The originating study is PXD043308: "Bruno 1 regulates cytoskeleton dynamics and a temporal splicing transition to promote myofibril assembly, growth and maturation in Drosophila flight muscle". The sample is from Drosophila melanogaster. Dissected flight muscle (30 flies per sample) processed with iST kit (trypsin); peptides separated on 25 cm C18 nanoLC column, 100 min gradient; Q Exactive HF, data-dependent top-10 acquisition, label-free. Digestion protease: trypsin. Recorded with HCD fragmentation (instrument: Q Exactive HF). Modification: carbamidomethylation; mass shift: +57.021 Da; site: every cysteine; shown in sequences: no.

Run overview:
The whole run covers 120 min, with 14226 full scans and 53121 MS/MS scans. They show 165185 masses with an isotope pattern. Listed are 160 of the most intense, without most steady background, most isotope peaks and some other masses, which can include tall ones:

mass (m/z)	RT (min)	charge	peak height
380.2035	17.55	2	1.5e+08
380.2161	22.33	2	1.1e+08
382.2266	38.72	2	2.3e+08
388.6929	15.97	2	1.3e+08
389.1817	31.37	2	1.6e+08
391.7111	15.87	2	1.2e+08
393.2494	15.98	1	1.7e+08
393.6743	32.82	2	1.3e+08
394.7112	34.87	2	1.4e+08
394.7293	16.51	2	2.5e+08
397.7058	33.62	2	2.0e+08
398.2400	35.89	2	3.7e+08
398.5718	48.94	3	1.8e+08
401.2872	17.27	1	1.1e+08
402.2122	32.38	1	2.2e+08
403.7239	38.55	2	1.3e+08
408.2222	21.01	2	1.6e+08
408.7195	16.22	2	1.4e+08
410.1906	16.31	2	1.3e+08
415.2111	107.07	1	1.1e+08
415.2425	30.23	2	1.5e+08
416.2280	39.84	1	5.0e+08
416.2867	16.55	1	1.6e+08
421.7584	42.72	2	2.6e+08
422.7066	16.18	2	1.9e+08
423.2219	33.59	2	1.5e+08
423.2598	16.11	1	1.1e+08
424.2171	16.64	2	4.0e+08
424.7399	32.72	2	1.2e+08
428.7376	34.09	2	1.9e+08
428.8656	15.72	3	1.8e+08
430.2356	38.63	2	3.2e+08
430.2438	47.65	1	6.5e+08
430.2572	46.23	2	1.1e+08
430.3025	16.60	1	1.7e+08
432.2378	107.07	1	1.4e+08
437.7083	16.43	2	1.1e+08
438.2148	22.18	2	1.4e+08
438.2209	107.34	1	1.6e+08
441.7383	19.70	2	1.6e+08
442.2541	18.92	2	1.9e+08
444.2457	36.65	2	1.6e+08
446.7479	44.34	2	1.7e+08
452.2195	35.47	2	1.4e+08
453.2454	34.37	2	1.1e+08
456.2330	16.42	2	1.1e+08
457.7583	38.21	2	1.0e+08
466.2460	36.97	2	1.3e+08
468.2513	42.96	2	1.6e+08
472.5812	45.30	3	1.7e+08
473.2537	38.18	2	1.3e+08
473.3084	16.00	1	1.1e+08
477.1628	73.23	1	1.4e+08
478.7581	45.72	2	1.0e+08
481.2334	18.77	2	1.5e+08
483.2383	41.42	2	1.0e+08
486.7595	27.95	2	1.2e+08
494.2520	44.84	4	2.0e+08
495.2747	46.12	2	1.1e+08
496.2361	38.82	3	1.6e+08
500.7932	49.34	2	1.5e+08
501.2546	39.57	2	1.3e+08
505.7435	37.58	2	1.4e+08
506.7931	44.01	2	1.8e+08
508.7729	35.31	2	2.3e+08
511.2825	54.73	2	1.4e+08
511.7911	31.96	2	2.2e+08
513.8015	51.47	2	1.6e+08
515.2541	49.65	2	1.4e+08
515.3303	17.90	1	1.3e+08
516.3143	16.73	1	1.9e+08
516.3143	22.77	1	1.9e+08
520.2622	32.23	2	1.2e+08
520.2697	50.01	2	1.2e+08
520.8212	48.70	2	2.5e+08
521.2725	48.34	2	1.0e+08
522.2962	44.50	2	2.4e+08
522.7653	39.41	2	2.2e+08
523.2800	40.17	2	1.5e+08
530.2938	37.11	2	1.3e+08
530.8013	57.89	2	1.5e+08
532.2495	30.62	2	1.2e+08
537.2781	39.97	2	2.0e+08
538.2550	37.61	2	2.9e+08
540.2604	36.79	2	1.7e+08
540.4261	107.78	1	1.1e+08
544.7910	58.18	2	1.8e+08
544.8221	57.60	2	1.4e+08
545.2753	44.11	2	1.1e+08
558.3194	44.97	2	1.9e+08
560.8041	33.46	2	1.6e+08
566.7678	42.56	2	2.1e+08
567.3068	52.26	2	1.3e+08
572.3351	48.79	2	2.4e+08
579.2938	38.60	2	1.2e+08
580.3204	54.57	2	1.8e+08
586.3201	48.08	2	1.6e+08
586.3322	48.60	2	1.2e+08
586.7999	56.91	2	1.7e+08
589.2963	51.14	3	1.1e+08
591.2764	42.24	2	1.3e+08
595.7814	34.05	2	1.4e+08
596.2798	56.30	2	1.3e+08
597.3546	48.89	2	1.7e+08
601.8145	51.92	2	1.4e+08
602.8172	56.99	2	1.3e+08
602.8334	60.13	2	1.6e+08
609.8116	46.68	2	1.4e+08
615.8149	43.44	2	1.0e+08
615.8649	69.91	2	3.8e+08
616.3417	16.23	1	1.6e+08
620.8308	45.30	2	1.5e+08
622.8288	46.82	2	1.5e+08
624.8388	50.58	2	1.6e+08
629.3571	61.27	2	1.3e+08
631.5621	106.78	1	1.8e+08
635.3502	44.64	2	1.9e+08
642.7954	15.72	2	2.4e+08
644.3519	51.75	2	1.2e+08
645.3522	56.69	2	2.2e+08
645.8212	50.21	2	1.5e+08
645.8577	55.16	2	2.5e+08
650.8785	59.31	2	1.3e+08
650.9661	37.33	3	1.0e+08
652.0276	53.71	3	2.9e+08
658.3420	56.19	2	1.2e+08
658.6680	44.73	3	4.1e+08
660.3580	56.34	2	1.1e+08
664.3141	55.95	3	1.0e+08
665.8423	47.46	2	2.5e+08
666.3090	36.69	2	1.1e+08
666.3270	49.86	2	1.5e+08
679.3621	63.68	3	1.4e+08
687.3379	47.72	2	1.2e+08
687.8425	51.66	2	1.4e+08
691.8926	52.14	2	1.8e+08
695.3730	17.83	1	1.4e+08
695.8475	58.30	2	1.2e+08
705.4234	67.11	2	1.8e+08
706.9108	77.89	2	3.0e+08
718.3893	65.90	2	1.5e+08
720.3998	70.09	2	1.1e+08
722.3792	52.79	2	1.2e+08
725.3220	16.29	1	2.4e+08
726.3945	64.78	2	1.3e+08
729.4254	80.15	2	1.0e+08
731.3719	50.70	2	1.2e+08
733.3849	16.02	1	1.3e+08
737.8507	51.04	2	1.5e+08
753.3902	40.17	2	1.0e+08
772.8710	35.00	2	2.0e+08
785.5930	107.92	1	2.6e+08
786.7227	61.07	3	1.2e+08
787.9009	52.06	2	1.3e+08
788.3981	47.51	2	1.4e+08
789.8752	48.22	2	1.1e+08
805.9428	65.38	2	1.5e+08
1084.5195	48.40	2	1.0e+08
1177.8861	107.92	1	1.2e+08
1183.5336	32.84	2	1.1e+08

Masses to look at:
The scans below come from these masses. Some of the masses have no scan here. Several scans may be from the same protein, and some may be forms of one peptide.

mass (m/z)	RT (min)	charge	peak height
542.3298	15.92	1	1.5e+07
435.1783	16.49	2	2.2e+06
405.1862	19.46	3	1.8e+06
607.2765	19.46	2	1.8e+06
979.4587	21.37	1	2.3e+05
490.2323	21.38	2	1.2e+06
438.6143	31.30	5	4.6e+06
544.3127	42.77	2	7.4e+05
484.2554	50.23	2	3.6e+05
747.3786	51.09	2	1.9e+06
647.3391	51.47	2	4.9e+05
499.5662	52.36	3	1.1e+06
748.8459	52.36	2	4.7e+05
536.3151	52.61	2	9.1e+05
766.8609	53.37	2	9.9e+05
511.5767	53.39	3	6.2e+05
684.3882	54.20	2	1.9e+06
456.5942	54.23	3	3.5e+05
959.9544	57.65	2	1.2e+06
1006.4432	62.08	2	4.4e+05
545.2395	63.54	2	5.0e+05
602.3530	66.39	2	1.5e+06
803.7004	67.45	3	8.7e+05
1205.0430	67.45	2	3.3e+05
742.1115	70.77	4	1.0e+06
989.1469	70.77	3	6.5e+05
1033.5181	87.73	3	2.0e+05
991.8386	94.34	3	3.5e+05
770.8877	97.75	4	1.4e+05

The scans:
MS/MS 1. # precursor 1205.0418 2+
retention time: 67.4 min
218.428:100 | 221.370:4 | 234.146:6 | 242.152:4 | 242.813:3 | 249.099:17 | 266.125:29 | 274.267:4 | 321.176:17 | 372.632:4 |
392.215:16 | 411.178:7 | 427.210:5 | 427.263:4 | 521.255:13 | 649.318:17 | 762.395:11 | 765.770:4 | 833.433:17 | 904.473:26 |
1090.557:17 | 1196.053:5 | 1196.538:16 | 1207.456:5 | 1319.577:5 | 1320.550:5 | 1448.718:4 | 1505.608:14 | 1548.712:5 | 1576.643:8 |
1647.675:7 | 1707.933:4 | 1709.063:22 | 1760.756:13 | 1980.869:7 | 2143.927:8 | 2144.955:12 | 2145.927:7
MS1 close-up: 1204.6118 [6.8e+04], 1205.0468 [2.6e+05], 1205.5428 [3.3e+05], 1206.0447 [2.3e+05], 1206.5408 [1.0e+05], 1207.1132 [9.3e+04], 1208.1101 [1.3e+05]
Potential peptides: {"HQYGNTCTEDLWAALQEASSK": "very high, 99%"}
Protein: Puromycin-sensitive aminopeptidase (Psa-RC, E8NH92)
Fragment assignments:
b2	266.125
y9	904.473
y8	833.433
y3	321.176
y6	649.318
b2-NH3	249.099
y10	1090.557
y4	392.215
prec-NH3²⁺	1196.538
b12	1505.608
y5	521.255
b15	1760.756
y7	762.395
b13	1576.643
y19	2143.927
y18	1980.869
b3-H2O	411.178
b14	1647.675
y2	234.146
prec-H2O²⁺	1196.053
int(LQ)	242.152

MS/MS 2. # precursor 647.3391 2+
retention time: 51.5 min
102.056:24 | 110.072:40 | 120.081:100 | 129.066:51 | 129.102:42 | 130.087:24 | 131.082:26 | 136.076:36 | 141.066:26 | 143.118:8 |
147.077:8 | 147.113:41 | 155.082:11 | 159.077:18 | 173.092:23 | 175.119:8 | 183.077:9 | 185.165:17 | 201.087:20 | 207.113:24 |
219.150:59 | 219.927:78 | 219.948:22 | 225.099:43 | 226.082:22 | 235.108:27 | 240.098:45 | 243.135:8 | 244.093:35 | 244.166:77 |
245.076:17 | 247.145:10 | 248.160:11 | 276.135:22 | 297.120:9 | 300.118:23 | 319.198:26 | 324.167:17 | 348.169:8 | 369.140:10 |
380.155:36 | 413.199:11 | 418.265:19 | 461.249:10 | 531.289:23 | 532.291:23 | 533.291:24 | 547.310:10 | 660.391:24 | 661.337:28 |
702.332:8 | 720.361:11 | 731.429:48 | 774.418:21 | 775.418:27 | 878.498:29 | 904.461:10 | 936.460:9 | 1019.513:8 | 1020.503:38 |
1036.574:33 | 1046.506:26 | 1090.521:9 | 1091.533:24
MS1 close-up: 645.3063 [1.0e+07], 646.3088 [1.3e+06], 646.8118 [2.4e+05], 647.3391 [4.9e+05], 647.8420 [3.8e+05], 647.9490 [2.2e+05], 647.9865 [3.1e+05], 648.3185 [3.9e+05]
Potential peptides: {"EQGTFALEVATK": "very high, 99%"}
Protein: Puromycin-sensitive aminopeptidase (Psa-RC, E8NH92)
Fragment assignments:
imm F	120.081
y7	731.429
b2-H2O	240.098
y1-H2O	129.102
y1	147.113
y10	1036.574
y8	878.498
b10	1046.506
y3	319.198
y6	660.391
a1	102.056
y1-NH3	130.087
y4	418.265
y2	248.160
y5	547.310
b3-H2O	297.120

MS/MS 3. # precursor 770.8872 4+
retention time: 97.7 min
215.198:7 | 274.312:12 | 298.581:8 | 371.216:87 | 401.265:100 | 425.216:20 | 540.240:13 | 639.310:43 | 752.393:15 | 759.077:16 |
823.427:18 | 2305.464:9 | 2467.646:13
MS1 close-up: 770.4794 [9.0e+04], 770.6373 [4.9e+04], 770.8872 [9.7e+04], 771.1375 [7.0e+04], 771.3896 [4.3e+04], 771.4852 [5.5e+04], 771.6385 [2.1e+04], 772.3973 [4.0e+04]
Potential peptides: {"LGLIDDMFAMVQAGHASTADVLALVDSYR selected as M+1": "low, 60%"}
Protein: Puromycin-sensitive aminopeptidase (Psa-RC, E8NH92), if the peptide is right
Fragment assignments:
y5	639.310
y3	425.216
y7	823.427
y6	752.393
y4	540.240

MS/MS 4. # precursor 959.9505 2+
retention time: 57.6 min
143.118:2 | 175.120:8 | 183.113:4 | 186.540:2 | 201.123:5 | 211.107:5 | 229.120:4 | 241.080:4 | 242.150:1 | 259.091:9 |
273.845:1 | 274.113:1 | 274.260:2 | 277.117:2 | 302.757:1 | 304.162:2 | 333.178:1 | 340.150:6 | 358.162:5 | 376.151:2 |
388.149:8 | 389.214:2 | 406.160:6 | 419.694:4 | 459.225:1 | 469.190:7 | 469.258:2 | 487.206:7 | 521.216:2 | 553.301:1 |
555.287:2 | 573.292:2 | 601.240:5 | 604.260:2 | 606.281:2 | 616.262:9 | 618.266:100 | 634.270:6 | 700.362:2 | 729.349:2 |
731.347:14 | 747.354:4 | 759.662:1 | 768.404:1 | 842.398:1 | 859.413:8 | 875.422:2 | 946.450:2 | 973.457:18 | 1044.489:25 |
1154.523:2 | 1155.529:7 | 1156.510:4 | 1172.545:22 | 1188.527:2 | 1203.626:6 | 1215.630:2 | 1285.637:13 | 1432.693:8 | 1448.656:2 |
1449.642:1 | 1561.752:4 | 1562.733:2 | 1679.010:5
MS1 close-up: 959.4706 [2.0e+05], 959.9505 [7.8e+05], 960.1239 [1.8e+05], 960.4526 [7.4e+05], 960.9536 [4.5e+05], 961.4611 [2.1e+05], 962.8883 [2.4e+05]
Potential peptides: {"EVEEFLQANQIPGCER": "very high, 99%"}
Protein: Puromycin-sensitive aminopeptidase (Psa-RC, E8NH92)
Fragment assignments:
y5	618.266
y9	1044.489
y10	1172.545
y8	973.457
y6	731.347
y11	1285.637
b5-H2O	616.262
int(EE)	259.091
y1	175.120
y12	1432.693
int(EEF-H2O)	388.149
y7	859.413
y10-NH3	1155.529
b4-H2O	469.190
b4	487.206
int(EEF)	406.160
b3-H2O	340.150
b5	634.270
a2	201.123
b3	358.162
y5-NH3	601.240
b2-H2O	211.107
b6	747.354
y13	1561.752
int(EE-H2O)	241.080
b2	229.120
b7	875.422
y4	521.216
a5	606.281
y2	304.162
b6-H2O	729.349
y10-H2O	1154.523
int(EF)	277.117
b8	946.450
int(LQ)	242.150
y7-NH3	842.398

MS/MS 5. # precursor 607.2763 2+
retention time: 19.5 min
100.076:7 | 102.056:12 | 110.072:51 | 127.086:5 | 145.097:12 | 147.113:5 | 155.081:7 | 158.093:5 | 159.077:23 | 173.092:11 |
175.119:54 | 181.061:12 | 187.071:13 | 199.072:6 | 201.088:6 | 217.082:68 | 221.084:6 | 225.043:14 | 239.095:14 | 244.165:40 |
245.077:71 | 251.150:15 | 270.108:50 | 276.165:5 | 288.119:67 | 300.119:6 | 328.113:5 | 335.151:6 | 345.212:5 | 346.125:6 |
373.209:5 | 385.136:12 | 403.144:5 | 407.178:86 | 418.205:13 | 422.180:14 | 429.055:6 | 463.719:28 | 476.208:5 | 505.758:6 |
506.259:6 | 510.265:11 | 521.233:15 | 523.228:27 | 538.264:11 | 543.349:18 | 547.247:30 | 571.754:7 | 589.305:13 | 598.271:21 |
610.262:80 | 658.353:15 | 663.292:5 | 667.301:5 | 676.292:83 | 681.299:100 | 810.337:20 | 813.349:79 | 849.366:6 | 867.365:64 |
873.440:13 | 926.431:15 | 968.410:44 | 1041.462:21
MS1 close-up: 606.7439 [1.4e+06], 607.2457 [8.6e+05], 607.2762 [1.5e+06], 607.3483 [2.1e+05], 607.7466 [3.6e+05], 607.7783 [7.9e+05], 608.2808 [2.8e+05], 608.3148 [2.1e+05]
Potential peptides: {"ATDLHEEQDR": "very high, 99%"}
Protein: Puromycin-sensitive aminopeptidase (Psa-RC, E8NH92)
Fragment assignments:
y6²⁺	407.178
y5	676.292
y6	813.349
int(TD)	217.082
b3	288.119
y1	175.119
imm H	110.072
b3-H2O	270.108
y4	547.247
y7²⁺	463.719
prec-H2O²⁺	598.271
y8	1041.462
y8²⁺	521.233
y7	926.431
int(LH)	251.150
y3	418.205
imm E	102.056
a2	145.097
b2	173.092
b5	538.264
a5	510.265
y9²⁺	571.754
b2-H2O	155.081
int(TD-H2O)	199.072
y1-NH3	158.093
b6	667.301
Another precursor seems to contribute: DETGEASTSCR (2+, m/z 606.74): b2 245.077, y2 335.151, b3 346.125, b4 403.144, y3 422.180, y4 523.228, y5 610.262, y6 681.299, y7 810.337, y8 867.365, y9 968.410

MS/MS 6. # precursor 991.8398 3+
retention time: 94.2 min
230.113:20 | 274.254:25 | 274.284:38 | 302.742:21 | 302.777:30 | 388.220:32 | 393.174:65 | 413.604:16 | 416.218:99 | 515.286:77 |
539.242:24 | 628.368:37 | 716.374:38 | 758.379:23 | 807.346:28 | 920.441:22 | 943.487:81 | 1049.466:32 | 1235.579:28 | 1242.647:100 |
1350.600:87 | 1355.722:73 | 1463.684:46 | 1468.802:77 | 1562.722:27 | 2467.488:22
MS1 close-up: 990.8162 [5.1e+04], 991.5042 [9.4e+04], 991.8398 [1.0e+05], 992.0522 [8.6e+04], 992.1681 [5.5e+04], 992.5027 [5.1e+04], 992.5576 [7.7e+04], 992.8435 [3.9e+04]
Potential peptides: {"EPTTQITLNALDIVLDSVELHFECSK selected as M+1": "high, 90%"}
Protein: Puromycin-sensitive aminopeptidase (Psa-RC, E8NH92)
Fragment assignments:
y11	1350.600
y16-H2O²⁺	943.487
y12	1463.684
y8	1049.466
y10	1235.579
y6	807.346
y13	1562.722
b5-H2O	539.242
y7	920.441

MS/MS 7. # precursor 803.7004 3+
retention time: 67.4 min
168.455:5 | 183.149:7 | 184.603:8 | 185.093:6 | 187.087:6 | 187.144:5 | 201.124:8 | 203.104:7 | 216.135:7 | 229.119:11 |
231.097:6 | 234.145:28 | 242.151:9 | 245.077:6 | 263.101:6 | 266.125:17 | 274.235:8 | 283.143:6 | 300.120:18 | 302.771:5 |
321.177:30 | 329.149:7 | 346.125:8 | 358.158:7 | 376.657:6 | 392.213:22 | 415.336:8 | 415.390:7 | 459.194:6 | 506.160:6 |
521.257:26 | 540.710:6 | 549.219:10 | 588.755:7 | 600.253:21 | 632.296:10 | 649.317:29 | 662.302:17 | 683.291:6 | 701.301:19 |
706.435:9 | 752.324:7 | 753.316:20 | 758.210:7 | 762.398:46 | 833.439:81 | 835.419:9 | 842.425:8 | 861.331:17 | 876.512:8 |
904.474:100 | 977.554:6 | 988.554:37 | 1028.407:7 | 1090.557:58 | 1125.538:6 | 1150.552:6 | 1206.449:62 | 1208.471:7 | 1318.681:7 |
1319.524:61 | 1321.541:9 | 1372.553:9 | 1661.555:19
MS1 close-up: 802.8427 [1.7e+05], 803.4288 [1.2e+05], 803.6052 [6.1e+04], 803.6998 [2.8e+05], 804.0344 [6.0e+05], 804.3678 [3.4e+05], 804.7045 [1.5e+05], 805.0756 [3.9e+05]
Same neutral mass as scan 1, at another charge and at about the same time. Shared peaks include scan 1's y3, y4, y5, y6, y7, y8, y9 and y10.
Potential peptides: {"HQYGNTCTEDLWAALQEASSK": "very high, 99%"}
Protein: Puromycin-sensitive aminopeptidase (Psa-RC, E8NH92)
Fragment assignments:
y9	904.474
y8	833.439
b10	1206.449
b11	1319.524
y10	1090.557
y7	762.398
y3	321.177
y6	649.317
y2	234.145
y5	521.257
y4	392.213
b5	600.253
b12²⁺	753.316
b6	701.301
b7	861.331
b2	266.125
int(DL)	229.119
int(LQ)	242.151
int(DL-CO)	201.124
int(TED)	346.125
int(TE-CO)	203.104
int(EDL)	358.158
y2-H2O	216.135
b6-H2O	683.291
int(TE)	231.097
int(ED)	245.077

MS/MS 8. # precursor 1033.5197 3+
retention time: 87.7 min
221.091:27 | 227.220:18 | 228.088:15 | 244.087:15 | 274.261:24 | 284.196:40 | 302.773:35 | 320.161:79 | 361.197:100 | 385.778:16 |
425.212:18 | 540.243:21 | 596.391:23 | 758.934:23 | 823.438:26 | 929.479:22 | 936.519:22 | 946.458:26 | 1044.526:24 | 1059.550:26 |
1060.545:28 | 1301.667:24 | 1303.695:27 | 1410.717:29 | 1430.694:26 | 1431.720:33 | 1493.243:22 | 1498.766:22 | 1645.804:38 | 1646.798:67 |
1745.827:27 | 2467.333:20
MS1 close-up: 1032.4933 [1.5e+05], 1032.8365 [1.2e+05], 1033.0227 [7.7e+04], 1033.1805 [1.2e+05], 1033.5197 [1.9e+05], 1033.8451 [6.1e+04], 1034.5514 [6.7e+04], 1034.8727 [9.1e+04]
Potential peptides: {"LGLIDDMFAM[Oxidation]VQAGHASTADVLALVDSYR selected as M+3": "moderate, 65%", "LGLIDDM[Oxidation]FAMVQAGHASTADVLALVDSYR selected as M+3": "very low, 25%"}
The site of the modification is ambiguous.
Protein: Puromycin-sensitive aminopeptidase (Psa-RC, E8NH92)
Fragment assignments under the best match:
y5²⁺	320.161
b3	284.196
y20²⁺	1060.545
y7	823.438
y8	936.519
y4	540.243
y3	425.212

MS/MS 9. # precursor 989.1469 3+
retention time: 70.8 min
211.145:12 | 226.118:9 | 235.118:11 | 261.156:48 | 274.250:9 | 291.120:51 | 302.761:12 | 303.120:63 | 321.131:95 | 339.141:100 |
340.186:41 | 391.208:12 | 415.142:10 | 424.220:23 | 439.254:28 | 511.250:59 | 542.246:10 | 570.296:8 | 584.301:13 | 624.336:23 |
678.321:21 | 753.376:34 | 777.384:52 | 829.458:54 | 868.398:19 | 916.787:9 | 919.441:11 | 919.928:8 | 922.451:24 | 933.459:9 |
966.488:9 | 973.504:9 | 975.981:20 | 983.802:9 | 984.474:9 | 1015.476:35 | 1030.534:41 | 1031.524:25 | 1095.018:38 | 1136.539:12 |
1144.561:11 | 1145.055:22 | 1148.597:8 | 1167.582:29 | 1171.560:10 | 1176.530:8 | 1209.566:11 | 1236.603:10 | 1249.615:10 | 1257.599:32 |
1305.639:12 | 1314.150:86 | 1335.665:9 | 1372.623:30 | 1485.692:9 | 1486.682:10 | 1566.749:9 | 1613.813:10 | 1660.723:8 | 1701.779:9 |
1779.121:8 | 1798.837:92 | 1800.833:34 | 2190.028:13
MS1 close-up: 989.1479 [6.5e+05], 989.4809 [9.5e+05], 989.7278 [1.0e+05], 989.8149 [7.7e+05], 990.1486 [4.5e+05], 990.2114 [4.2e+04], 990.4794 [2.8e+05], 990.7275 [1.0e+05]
Potential peptides: {"NSHPIEVPVGHPSEIDEIFDEISYNK": "very high, 99%"}
Protein: Puromycin-sensitive aminopeptidase (Psa-RC, E8NH92)
Fragment assignments:
b3	339.141
b3-H2O	321.131
y15	1798.837
y23²⁺	1314.150
y4	511.250
b7	777.384
y2	261.156
b10	1030.534
int(PIE)	340.186
y19²⁺	1095.018
y8	1015.476
y6	753.376
y10	1257.599
y11	1372.623
b11	1167.582
int(PIEV)	439.254
y3	424.220
y5	624.336
y20²⁺ M+1	1145.055
b6	678.321
b18²⁺	975.981
y7	868.398
b11²⁺	584.301
y23-NH3²⁺	1305.639
int(PI)	211.145
int(PVGH)	391.208
int(HP)	235.118
y20²⁺	1144.561
b17²⁺	919.441
int(PSEID)	542.246
b21²⁺	1171.560
y14	1701.779
b9	973.504
y12	1485.692

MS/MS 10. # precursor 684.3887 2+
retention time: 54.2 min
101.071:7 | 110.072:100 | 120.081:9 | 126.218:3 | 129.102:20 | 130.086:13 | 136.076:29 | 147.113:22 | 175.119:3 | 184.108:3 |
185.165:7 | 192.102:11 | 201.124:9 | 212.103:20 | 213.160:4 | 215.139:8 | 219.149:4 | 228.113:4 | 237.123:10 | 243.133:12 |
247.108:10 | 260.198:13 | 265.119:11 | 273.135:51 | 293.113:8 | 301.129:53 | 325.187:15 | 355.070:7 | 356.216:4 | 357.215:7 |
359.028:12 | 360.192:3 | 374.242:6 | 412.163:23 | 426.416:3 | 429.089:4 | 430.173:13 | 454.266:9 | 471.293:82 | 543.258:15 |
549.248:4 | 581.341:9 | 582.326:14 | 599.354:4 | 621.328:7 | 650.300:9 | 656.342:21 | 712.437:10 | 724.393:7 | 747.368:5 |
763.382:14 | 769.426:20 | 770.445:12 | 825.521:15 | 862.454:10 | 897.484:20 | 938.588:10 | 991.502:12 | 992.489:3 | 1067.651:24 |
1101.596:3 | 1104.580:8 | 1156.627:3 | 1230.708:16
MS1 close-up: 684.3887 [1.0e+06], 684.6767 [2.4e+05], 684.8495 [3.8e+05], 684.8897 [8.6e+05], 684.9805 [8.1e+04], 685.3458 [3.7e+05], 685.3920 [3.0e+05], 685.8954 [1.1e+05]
Potential peptides: {"HYELLLQPNLK": "very high, 99%"}
Protein: Puromycin-sensitive aminopeptidase (Psa-RC, E8NH92)
Fragment assignments:
imm H	110.072
y4	471.293
b2	301.129
a2	273.135
imm Y	136.076
y9	1067.651
b3-H2O	412.163
y1	147.113
b5	656.342
b7	897.484
int(PN)	212.103
b6	769.426
y1-H2O	129.102
y10	1230.708
b4	543.258
y7	825.521
int(PNL)	325.187
y5-NH3	582.326
b3	430.173
y2	260.198
y1-NH3	130.086
int(EL)	243.133
int(YE-CO)	265.119
y6	712.437
y4-NH3	454.266
int(EL-CO)	215.139
int(YE)	293.113
imm Q	101.071
y3-NH3	357.215
y3	374.242
y5	599.354
int(ELL)	356.216
int(PN-CO)	184.108

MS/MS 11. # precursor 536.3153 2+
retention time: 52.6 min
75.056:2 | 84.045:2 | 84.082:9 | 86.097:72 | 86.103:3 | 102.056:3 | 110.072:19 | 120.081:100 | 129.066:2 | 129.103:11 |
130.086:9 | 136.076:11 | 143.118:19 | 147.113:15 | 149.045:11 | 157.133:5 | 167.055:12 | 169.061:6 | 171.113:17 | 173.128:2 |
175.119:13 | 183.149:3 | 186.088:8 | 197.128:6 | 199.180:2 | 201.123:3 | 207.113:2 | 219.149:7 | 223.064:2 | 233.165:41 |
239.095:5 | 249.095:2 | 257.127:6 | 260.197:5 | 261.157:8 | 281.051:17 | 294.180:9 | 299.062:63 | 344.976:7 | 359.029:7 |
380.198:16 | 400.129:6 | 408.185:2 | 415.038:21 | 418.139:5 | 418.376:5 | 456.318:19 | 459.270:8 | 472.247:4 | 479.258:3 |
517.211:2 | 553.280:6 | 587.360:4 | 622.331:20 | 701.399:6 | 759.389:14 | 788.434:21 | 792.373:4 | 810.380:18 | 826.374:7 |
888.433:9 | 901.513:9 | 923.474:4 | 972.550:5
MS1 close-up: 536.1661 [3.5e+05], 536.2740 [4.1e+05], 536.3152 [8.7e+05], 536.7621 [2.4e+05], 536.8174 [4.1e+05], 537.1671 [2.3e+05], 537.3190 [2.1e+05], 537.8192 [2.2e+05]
Potential peptides: {"VALSNMPVIK": "very high, 99%"}
Protein: Puromycin-sensitive aminopeptidase (Psa-RC, E8NH92)
Fragment assignments:
imm L/I	86.097
y7	788.434
a2	143.118
y4	456.318
b2	171.113
y1	147.113
y1-H2O	129.103
y1-NH3	130.086
y5²⁺	294.180
y8	901.513
imm K-NH3	84.082
y6	701.399
y2	260.197
y9	972.550
y5	587.360

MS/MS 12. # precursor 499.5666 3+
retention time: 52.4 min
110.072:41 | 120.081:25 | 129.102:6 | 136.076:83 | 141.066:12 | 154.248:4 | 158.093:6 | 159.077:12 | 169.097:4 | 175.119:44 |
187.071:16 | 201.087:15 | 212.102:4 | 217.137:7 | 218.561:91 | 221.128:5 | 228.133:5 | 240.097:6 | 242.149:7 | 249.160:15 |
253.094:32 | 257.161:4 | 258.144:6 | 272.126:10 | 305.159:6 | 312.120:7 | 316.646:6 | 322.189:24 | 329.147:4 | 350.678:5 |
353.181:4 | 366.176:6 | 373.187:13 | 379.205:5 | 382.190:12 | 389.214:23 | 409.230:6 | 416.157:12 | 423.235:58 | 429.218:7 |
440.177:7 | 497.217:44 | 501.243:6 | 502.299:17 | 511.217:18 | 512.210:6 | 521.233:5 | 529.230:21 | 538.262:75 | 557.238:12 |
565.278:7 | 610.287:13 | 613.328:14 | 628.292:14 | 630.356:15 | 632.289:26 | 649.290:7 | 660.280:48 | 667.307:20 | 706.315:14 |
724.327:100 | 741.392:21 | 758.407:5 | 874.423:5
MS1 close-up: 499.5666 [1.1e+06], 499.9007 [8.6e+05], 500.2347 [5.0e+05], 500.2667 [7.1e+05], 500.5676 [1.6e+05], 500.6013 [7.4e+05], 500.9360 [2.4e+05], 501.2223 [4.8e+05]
Potential peptides: {"MLHDYIGEDTFR": "very high, 99%"}
Protein: Puromycin-sensitive aminopeptidase (Psa-RC, E8NH92)
Fragment assignments:
y6	724.327
imm Y	136.076
y4	538.262
y3	423.235
b5	660.280
y1	175.119
b4	497.217
imm H	110.072
int(HD)	253.094
a5	632.289
imm F	120.081
y2	322.189
y5	667.307
int(GE)	187.071
y6-H2O	706.315
int(GE-CO)	159.077
int(HDY)	416.157
b3	382.190
y5-H2O	649.290
a2	217.137
y1-NH3	158.093
y2-NH3	305.159
int(LHD)	366.176
y4-NH3	521.233
Another precursor seems to contribute: QEAEAVLQQLNQK (3+, m/z 500.27): b3 329.147, y3 389.214, y4 502.299, b6 628.292, y5 630.356

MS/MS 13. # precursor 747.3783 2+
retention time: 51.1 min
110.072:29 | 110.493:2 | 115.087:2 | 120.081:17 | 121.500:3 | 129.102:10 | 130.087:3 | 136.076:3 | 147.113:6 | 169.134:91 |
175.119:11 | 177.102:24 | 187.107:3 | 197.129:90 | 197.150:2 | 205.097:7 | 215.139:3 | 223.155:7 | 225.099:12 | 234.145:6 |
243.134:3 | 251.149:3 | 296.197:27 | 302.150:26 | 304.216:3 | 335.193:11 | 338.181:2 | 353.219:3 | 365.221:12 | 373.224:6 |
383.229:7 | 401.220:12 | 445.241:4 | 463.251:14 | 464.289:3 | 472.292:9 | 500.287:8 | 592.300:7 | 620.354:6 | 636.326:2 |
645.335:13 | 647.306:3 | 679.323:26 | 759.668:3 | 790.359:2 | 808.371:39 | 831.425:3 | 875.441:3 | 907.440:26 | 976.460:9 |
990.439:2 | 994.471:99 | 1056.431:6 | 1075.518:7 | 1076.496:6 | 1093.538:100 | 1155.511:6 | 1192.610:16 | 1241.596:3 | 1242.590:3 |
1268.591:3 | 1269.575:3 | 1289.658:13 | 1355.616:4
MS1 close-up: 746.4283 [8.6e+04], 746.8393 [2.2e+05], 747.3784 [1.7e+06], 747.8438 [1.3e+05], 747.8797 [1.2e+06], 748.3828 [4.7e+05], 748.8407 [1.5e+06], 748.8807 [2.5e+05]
Potential peptides: {"GFPVVSVESEQTSK": "very high, 99%"}
Protein: Puromycin-sensitive aminopeptidase (Psa-RC, E8NH92)
Fragment assignments:
y10	1093.538
y9	994.471
int(PV-CO)	169.134
int(PV)	197.129
y7	808.371
int(PVV)	296.197
b3	302.150
y6	679.323
y8	907.440
a2	177.102
imm F	120.081
y11	1192.610
y4	463.251
y12²⁺	645.335
y12	1289.658
b4	401.220
y3	335.193
y1-H2O	129.102
a5	472.292
y9-H2O	976.460
b5	500.287
int(PVVS)	383.229
y10-H2O	1075.518
y5	592.300
b2	205.097
a4	373.224
y1	147.113
y2	234.145
y4-H2O	445.241
y1-NH3	130.087
int(VS)	187.107
b12-H2O	1242.590
y12-H2O²⁺	636.326
y7-H2O	790.359

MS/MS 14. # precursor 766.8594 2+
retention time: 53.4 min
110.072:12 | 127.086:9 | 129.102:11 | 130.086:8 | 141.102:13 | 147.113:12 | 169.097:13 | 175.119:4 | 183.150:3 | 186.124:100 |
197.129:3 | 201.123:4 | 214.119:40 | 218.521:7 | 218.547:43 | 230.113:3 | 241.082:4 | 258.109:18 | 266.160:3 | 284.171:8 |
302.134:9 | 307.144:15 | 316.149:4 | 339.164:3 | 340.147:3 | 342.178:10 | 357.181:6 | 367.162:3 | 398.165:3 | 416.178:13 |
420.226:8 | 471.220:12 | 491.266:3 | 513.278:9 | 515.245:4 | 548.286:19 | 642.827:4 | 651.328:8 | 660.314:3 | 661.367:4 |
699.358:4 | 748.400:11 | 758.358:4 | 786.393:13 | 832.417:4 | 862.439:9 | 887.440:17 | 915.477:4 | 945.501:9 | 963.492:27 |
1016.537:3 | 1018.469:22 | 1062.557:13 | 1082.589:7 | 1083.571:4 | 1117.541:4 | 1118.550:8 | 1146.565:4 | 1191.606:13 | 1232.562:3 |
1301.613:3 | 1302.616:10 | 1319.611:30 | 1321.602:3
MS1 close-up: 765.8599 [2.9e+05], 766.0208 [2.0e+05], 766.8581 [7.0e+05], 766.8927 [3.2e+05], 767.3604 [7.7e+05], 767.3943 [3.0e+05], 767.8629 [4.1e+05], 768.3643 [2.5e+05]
Potential peptides: {"NVSDVMTSWTQHK": "very high, 99%"}
Protein: Puromycin-sensitive aminopeptidase (Psa-RC, E8NH92)
Fragment assignments:
a2	186.124
b2	214.119
y11	1319.611
y8	1018.469
y7	887.440
y6	786.393
b4	416.178
imm H	110.072
y1	147.113
y1-H2O	129.102
y4	513.278
int(VSD)	302.134
y1-NH3	130.086
y2	284.171
y5	699.358
prec-NH3²⁺	758.358
b5	515.245
y9	1117.541
y10	1232.562
y2-H2O	266.160
int(TQ)	230.113
y11²⁺	660.314
b4-H2O	398.165
y11-H2O	1301.613

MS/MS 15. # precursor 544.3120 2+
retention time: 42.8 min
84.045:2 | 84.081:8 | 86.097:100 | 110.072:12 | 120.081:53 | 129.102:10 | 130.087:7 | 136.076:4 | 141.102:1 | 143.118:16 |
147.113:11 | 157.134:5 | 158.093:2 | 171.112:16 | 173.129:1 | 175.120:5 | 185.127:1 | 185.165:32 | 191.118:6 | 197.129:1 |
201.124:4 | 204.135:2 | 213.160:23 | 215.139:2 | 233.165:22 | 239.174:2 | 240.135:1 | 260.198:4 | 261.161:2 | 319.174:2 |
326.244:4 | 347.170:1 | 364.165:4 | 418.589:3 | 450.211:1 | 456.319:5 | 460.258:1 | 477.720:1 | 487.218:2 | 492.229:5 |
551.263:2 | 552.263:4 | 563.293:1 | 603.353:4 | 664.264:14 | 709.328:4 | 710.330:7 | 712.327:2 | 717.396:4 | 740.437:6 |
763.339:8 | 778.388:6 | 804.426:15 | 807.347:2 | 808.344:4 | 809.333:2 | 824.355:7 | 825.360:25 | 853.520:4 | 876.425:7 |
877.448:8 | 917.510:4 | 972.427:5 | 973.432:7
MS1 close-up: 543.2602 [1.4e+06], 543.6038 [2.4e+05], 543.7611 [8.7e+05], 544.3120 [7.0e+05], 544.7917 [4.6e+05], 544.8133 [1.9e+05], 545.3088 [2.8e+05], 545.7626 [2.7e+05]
Compared with scan 11, this peptide measures about 15.99 Da heavier. Shared peaks include that scan's b2, y1, y2 and y4. Moved by the same mass: that scan's y5 to 603.353, y6 to 717.396, y7 to 804.426, y8 to 917.510.
Potential peptides: {"VALSNM[Oxidation]PVIK": "very high, 99%"}
Protein: Puromycin-sensitive aminopeptidase (Psa-RC, E8NH92)
Fragment assignments:
imm L/I	86.097
b2	171.112
a2	143.118
y7	804.426
y1	147.113
y1-H2O	129.102
imm K-NH3	84.081
y1-NH3	130.087
y4	456.319
y8	917.510
y6	717.396
y2	260.198
y5	603.353
b7-NH3	712.327

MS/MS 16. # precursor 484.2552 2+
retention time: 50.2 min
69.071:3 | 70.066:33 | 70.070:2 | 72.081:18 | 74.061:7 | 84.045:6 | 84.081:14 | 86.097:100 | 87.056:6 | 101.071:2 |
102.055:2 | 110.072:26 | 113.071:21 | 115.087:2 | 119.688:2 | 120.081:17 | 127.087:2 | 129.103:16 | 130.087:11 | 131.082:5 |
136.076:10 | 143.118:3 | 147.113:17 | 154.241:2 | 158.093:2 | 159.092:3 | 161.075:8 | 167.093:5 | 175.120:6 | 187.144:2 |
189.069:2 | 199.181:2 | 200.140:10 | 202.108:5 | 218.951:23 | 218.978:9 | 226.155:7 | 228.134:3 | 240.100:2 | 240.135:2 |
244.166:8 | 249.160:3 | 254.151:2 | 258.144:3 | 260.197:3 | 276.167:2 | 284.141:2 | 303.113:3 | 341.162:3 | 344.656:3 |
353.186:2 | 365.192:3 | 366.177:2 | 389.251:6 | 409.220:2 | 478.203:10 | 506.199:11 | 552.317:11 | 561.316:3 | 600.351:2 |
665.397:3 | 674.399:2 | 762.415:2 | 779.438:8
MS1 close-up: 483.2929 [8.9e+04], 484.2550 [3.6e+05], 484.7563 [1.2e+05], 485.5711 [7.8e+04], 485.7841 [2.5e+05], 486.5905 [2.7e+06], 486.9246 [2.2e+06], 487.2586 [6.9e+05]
Potential peptides: {"GMNLYLTR": "very high, 99%"}
Protein: Puromycin-sensitive aminopeptidase (Psa-RC, E8NH92)
Fragment assignments:
imm L/I	86.097
y4	552.317
imm Y	136.076
a2	161.075
y6	779.438
imm T	74.061
y1	175.120
y3	389.251
imm N	87.056
y5	665.397
b3	303.113
y2	276.167
b2	189.069
y6-NH3	762.415
y1-NH3	158.093

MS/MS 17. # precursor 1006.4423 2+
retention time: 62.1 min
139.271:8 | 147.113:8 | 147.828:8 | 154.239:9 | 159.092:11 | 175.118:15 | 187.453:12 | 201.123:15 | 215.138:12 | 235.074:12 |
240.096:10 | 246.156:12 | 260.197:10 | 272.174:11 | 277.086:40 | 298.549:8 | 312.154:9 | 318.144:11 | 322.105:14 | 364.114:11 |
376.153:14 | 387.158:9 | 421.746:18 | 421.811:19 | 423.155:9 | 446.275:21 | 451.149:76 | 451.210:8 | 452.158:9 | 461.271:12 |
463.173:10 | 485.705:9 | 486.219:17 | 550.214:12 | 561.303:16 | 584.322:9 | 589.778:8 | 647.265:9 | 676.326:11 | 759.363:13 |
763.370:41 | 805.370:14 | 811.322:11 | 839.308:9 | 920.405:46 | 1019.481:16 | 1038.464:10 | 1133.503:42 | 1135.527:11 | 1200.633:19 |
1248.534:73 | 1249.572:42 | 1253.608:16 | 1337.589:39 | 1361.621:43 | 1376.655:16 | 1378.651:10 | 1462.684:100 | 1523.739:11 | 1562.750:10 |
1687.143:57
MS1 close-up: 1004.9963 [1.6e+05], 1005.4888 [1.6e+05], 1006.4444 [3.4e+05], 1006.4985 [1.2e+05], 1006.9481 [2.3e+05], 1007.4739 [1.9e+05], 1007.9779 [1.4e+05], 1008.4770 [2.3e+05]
Potential peptides: {"SSM[Oxidation]EVTLDNVDEDDWIK": "very high, 99%"}
Protein: Puromycin-sensitive aminopeptidase (Psa-RC, E8NH92)
Fragment assignments:
y12	1462.684
b4	451.149
y10	1248.534
y7	920.405
y11	1361.621
y9	1133.503
int(M[Oxidation]E)	277.086
y3	446.275
b5-CH4SO	486.219
y4	561.303
int(VT)	201.123
int(M[Oxidation]EV)	376.153
y6	805.370
b3	322.105
b5	550.214
int(SM[Oxidation])	235.074
int(TL)	215.138
int(SM[Oxidation]E)	364.114
y5	676.326
imm W	159.092
y2	260.197
a4	423.155
y1	147.113

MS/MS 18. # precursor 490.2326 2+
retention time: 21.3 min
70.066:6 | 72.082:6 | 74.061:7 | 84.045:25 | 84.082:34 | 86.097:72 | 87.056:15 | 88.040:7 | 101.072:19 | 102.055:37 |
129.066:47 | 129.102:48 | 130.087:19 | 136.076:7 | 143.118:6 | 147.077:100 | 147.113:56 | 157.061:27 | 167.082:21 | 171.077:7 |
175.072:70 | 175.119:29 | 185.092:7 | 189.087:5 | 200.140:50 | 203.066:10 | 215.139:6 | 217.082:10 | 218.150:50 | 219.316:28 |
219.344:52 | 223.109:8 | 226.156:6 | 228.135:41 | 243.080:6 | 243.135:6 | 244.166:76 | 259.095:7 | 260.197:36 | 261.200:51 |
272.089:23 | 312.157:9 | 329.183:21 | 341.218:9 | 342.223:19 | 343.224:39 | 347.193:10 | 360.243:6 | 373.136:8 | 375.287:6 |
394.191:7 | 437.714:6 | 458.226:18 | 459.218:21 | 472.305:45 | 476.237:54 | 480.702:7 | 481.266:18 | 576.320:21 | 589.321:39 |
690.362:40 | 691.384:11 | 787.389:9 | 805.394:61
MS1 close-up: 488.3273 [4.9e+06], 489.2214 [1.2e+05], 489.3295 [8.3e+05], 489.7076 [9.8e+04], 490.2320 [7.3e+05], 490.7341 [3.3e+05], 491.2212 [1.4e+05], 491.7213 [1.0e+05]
Potential peptides: {"SSDTIEEAK": "very high, 99%"}
Protein: Puromycin-sensitive aminopeptidase (Psa-RC, E8NH92)
Fragment assignments:
a2	147.077
imm L/I	86.097
b2	175.072
y7	805.394
y1	147.113
y4	476.237
y2-H2O	200.140
y2	218.150
y1-H2O	129.102
y6	690.362
y5	589.321
imm E	102.055
imm K-NH3	84.082
b2-H2O	157.061
imm E-H2O	84.045
b3-H2O	272.089
y3-H2O	329.183
y1-NH3	130.087
y4-H2O	458.226
int(DT)	217.082
int(SD)	203.066
y3	347.193
y7-H2O	787.389
b4-H2O	373.136
int(EE)	259.095
y7-H2O²⁺	394.191
imm D	88.040
imm T	74.061
y8-H2O²⁺	437.714
int(IE)	243.135
int(TI)	215.139
int(DT-CO)	189.087

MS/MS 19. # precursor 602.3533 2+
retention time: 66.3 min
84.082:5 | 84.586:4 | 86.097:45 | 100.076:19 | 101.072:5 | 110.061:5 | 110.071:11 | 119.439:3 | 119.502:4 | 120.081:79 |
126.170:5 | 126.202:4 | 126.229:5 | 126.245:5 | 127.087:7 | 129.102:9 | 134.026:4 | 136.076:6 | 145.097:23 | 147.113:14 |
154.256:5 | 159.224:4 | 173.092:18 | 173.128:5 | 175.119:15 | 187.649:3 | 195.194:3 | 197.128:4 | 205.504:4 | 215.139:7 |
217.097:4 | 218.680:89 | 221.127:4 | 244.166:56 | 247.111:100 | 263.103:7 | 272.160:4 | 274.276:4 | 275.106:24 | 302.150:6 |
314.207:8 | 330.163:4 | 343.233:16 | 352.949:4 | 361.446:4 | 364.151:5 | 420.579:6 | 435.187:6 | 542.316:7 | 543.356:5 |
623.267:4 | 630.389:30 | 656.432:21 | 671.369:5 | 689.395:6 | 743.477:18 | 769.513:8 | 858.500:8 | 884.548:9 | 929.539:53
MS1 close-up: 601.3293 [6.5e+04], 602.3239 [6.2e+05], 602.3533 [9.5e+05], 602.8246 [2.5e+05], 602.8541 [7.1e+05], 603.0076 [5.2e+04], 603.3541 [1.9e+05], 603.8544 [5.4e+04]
Potential peptides: {"ATFDITLVVPK": "very high, 99%"}
Protein: Puromycin-sensitive aminopeptidase (Psa-RC, E8NH92)
Fragment assignments:
imm F	120.081
y2	244.166
imm L/I	86.097
a2	145.097
y6	656.432
b2	173.092
y3	343.233
y1	147.113
y1-H2O	129.102
y8	884.548
y7	769.513
int(TLV)	314.207
b3-H2O	302.150
b4	435.187
int(TFD)	364.151
imm K-NH3	84.082
int(DIT)	330.163

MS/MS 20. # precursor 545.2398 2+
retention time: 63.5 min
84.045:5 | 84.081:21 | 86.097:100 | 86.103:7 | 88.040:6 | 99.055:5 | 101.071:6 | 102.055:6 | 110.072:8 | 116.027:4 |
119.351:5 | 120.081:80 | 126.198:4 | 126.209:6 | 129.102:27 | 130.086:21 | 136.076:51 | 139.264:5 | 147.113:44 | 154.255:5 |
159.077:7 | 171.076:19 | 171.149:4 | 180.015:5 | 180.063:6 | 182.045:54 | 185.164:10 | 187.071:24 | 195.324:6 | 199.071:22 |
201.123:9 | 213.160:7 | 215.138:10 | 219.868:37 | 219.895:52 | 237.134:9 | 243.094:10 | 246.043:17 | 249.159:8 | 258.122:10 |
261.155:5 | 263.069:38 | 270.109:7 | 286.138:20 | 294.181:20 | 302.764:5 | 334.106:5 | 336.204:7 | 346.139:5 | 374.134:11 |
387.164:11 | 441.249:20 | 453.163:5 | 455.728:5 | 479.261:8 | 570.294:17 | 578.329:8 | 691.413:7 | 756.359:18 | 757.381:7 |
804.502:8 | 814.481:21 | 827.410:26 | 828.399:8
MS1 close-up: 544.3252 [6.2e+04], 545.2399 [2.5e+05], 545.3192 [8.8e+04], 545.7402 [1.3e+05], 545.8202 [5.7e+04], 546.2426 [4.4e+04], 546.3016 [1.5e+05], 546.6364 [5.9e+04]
Potential peptides: {"DM[Oxidation]AWEFFK": "very high, 99%"}
Protein: Puromycin-sensitive aminopeptidase (Psa-RC, E8NH92)
Fragment assignments:
imm F	120.081
y1	147.113
b2	263.069
y1-H2O	129.102
y6	827.410
b2-CH4SO	199.071
y1-NH3	130.086
imm K-NH3	84.081
y3	441.249
y2	294.181
y4	570.294
int(AWE)	387.164
b3-CH4SO	270.109
imm E	102.055
a1	88.040
b3	334.106
imm E-H2O	84.045

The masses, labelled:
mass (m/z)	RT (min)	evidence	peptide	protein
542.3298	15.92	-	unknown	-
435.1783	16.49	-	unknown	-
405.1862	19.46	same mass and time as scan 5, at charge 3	ATDLHEEQDR	Psa-RC
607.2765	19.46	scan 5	ATDLHEEQDR	Psa-RC
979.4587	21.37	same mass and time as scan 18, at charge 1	SSDTIEEAK	Psa-RC
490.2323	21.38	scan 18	SSDTIEEAK	Psa-RC
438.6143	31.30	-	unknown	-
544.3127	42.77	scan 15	VALSNM[Oxidation]PVIK	Psa-RC
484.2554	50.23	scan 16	GMNLYLTR	Psa-RC
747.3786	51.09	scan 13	GFPVVSVESEQTSK	Psa-RC
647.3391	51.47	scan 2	EQGTFALEVATK	Psa-RC
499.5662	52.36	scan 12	MLHDYIGEDTFR	Psa-RC
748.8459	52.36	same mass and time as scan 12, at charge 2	MLHDYIGEDTFR	Psa-RC
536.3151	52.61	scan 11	VALSNMPVIK	Psa-RC
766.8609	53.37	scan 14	NVSDVMTSWTQHK	Psa-RC
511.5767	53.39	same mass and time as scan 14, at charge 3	NVSDVMTSWTQHK	Psa-RC
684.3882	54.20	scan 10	HYELLLQPNLK	Psa-RC
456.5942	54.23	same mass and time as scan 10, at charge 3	HYELLLQPNLK	Psa-RC
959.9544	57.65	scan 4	EVEEFLQANQIPGCER	Psa-RC
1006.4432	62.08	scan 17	SSM[Oxidation]EVTLDNVDEDDWIK	Psa-RC
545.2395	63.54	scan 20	DM[Oxidation]AWEFFK	Psa-RC
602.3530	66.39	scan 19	ATFDITLVVPK	Psa-RC
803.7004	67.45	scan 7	HQYGNTCTEDLWAALQEASSK	Psa-RC
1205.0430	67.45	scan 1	HQYGNTCTEDLWAALQEASSK	Psa-RC
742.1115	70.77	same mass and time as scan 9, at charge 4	NSHPIEVPVGHPSEIDEIFDEISYNK	Psa-RC
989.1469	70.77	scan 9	NSHPIEVPVGHPSEIDEIFDEISYNK	Psa-RC
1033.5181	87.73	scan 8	LGLIDDMFAM[Oxidation]VQAGHASTADVLALVDSYR selected as M+3 (site uncertain)	Psa-RC
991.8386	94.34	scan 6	EPTTQITLNALDIVLDSVELHFECSK selected as M+1	Psa-RC
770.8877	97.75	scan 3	LGLIDDMFAMVQAGHASTADVLALVDSYR selected as M+1 (uncertain)	Psa-RC, if the peptide is right

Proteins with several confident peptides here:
- Scans 1, 2, 4, 5, 6, 7, 8, 9, 10, 11, 12, 13, 14, 15, 16, 17, 18, 19 and 20: 17 peptides of Puromycin-sensitive aminopeptidase (Psa-RC, E8NH92). These scans cover residues 227-237, 253-278, 363-373, 376-385, 439-450, 578-603, 610-621, 623-678, 727-743, 779-807, 881-889, 932-941, 987-994 and 1029-1044 of its 1075 residues. Scan 3 may belong here too.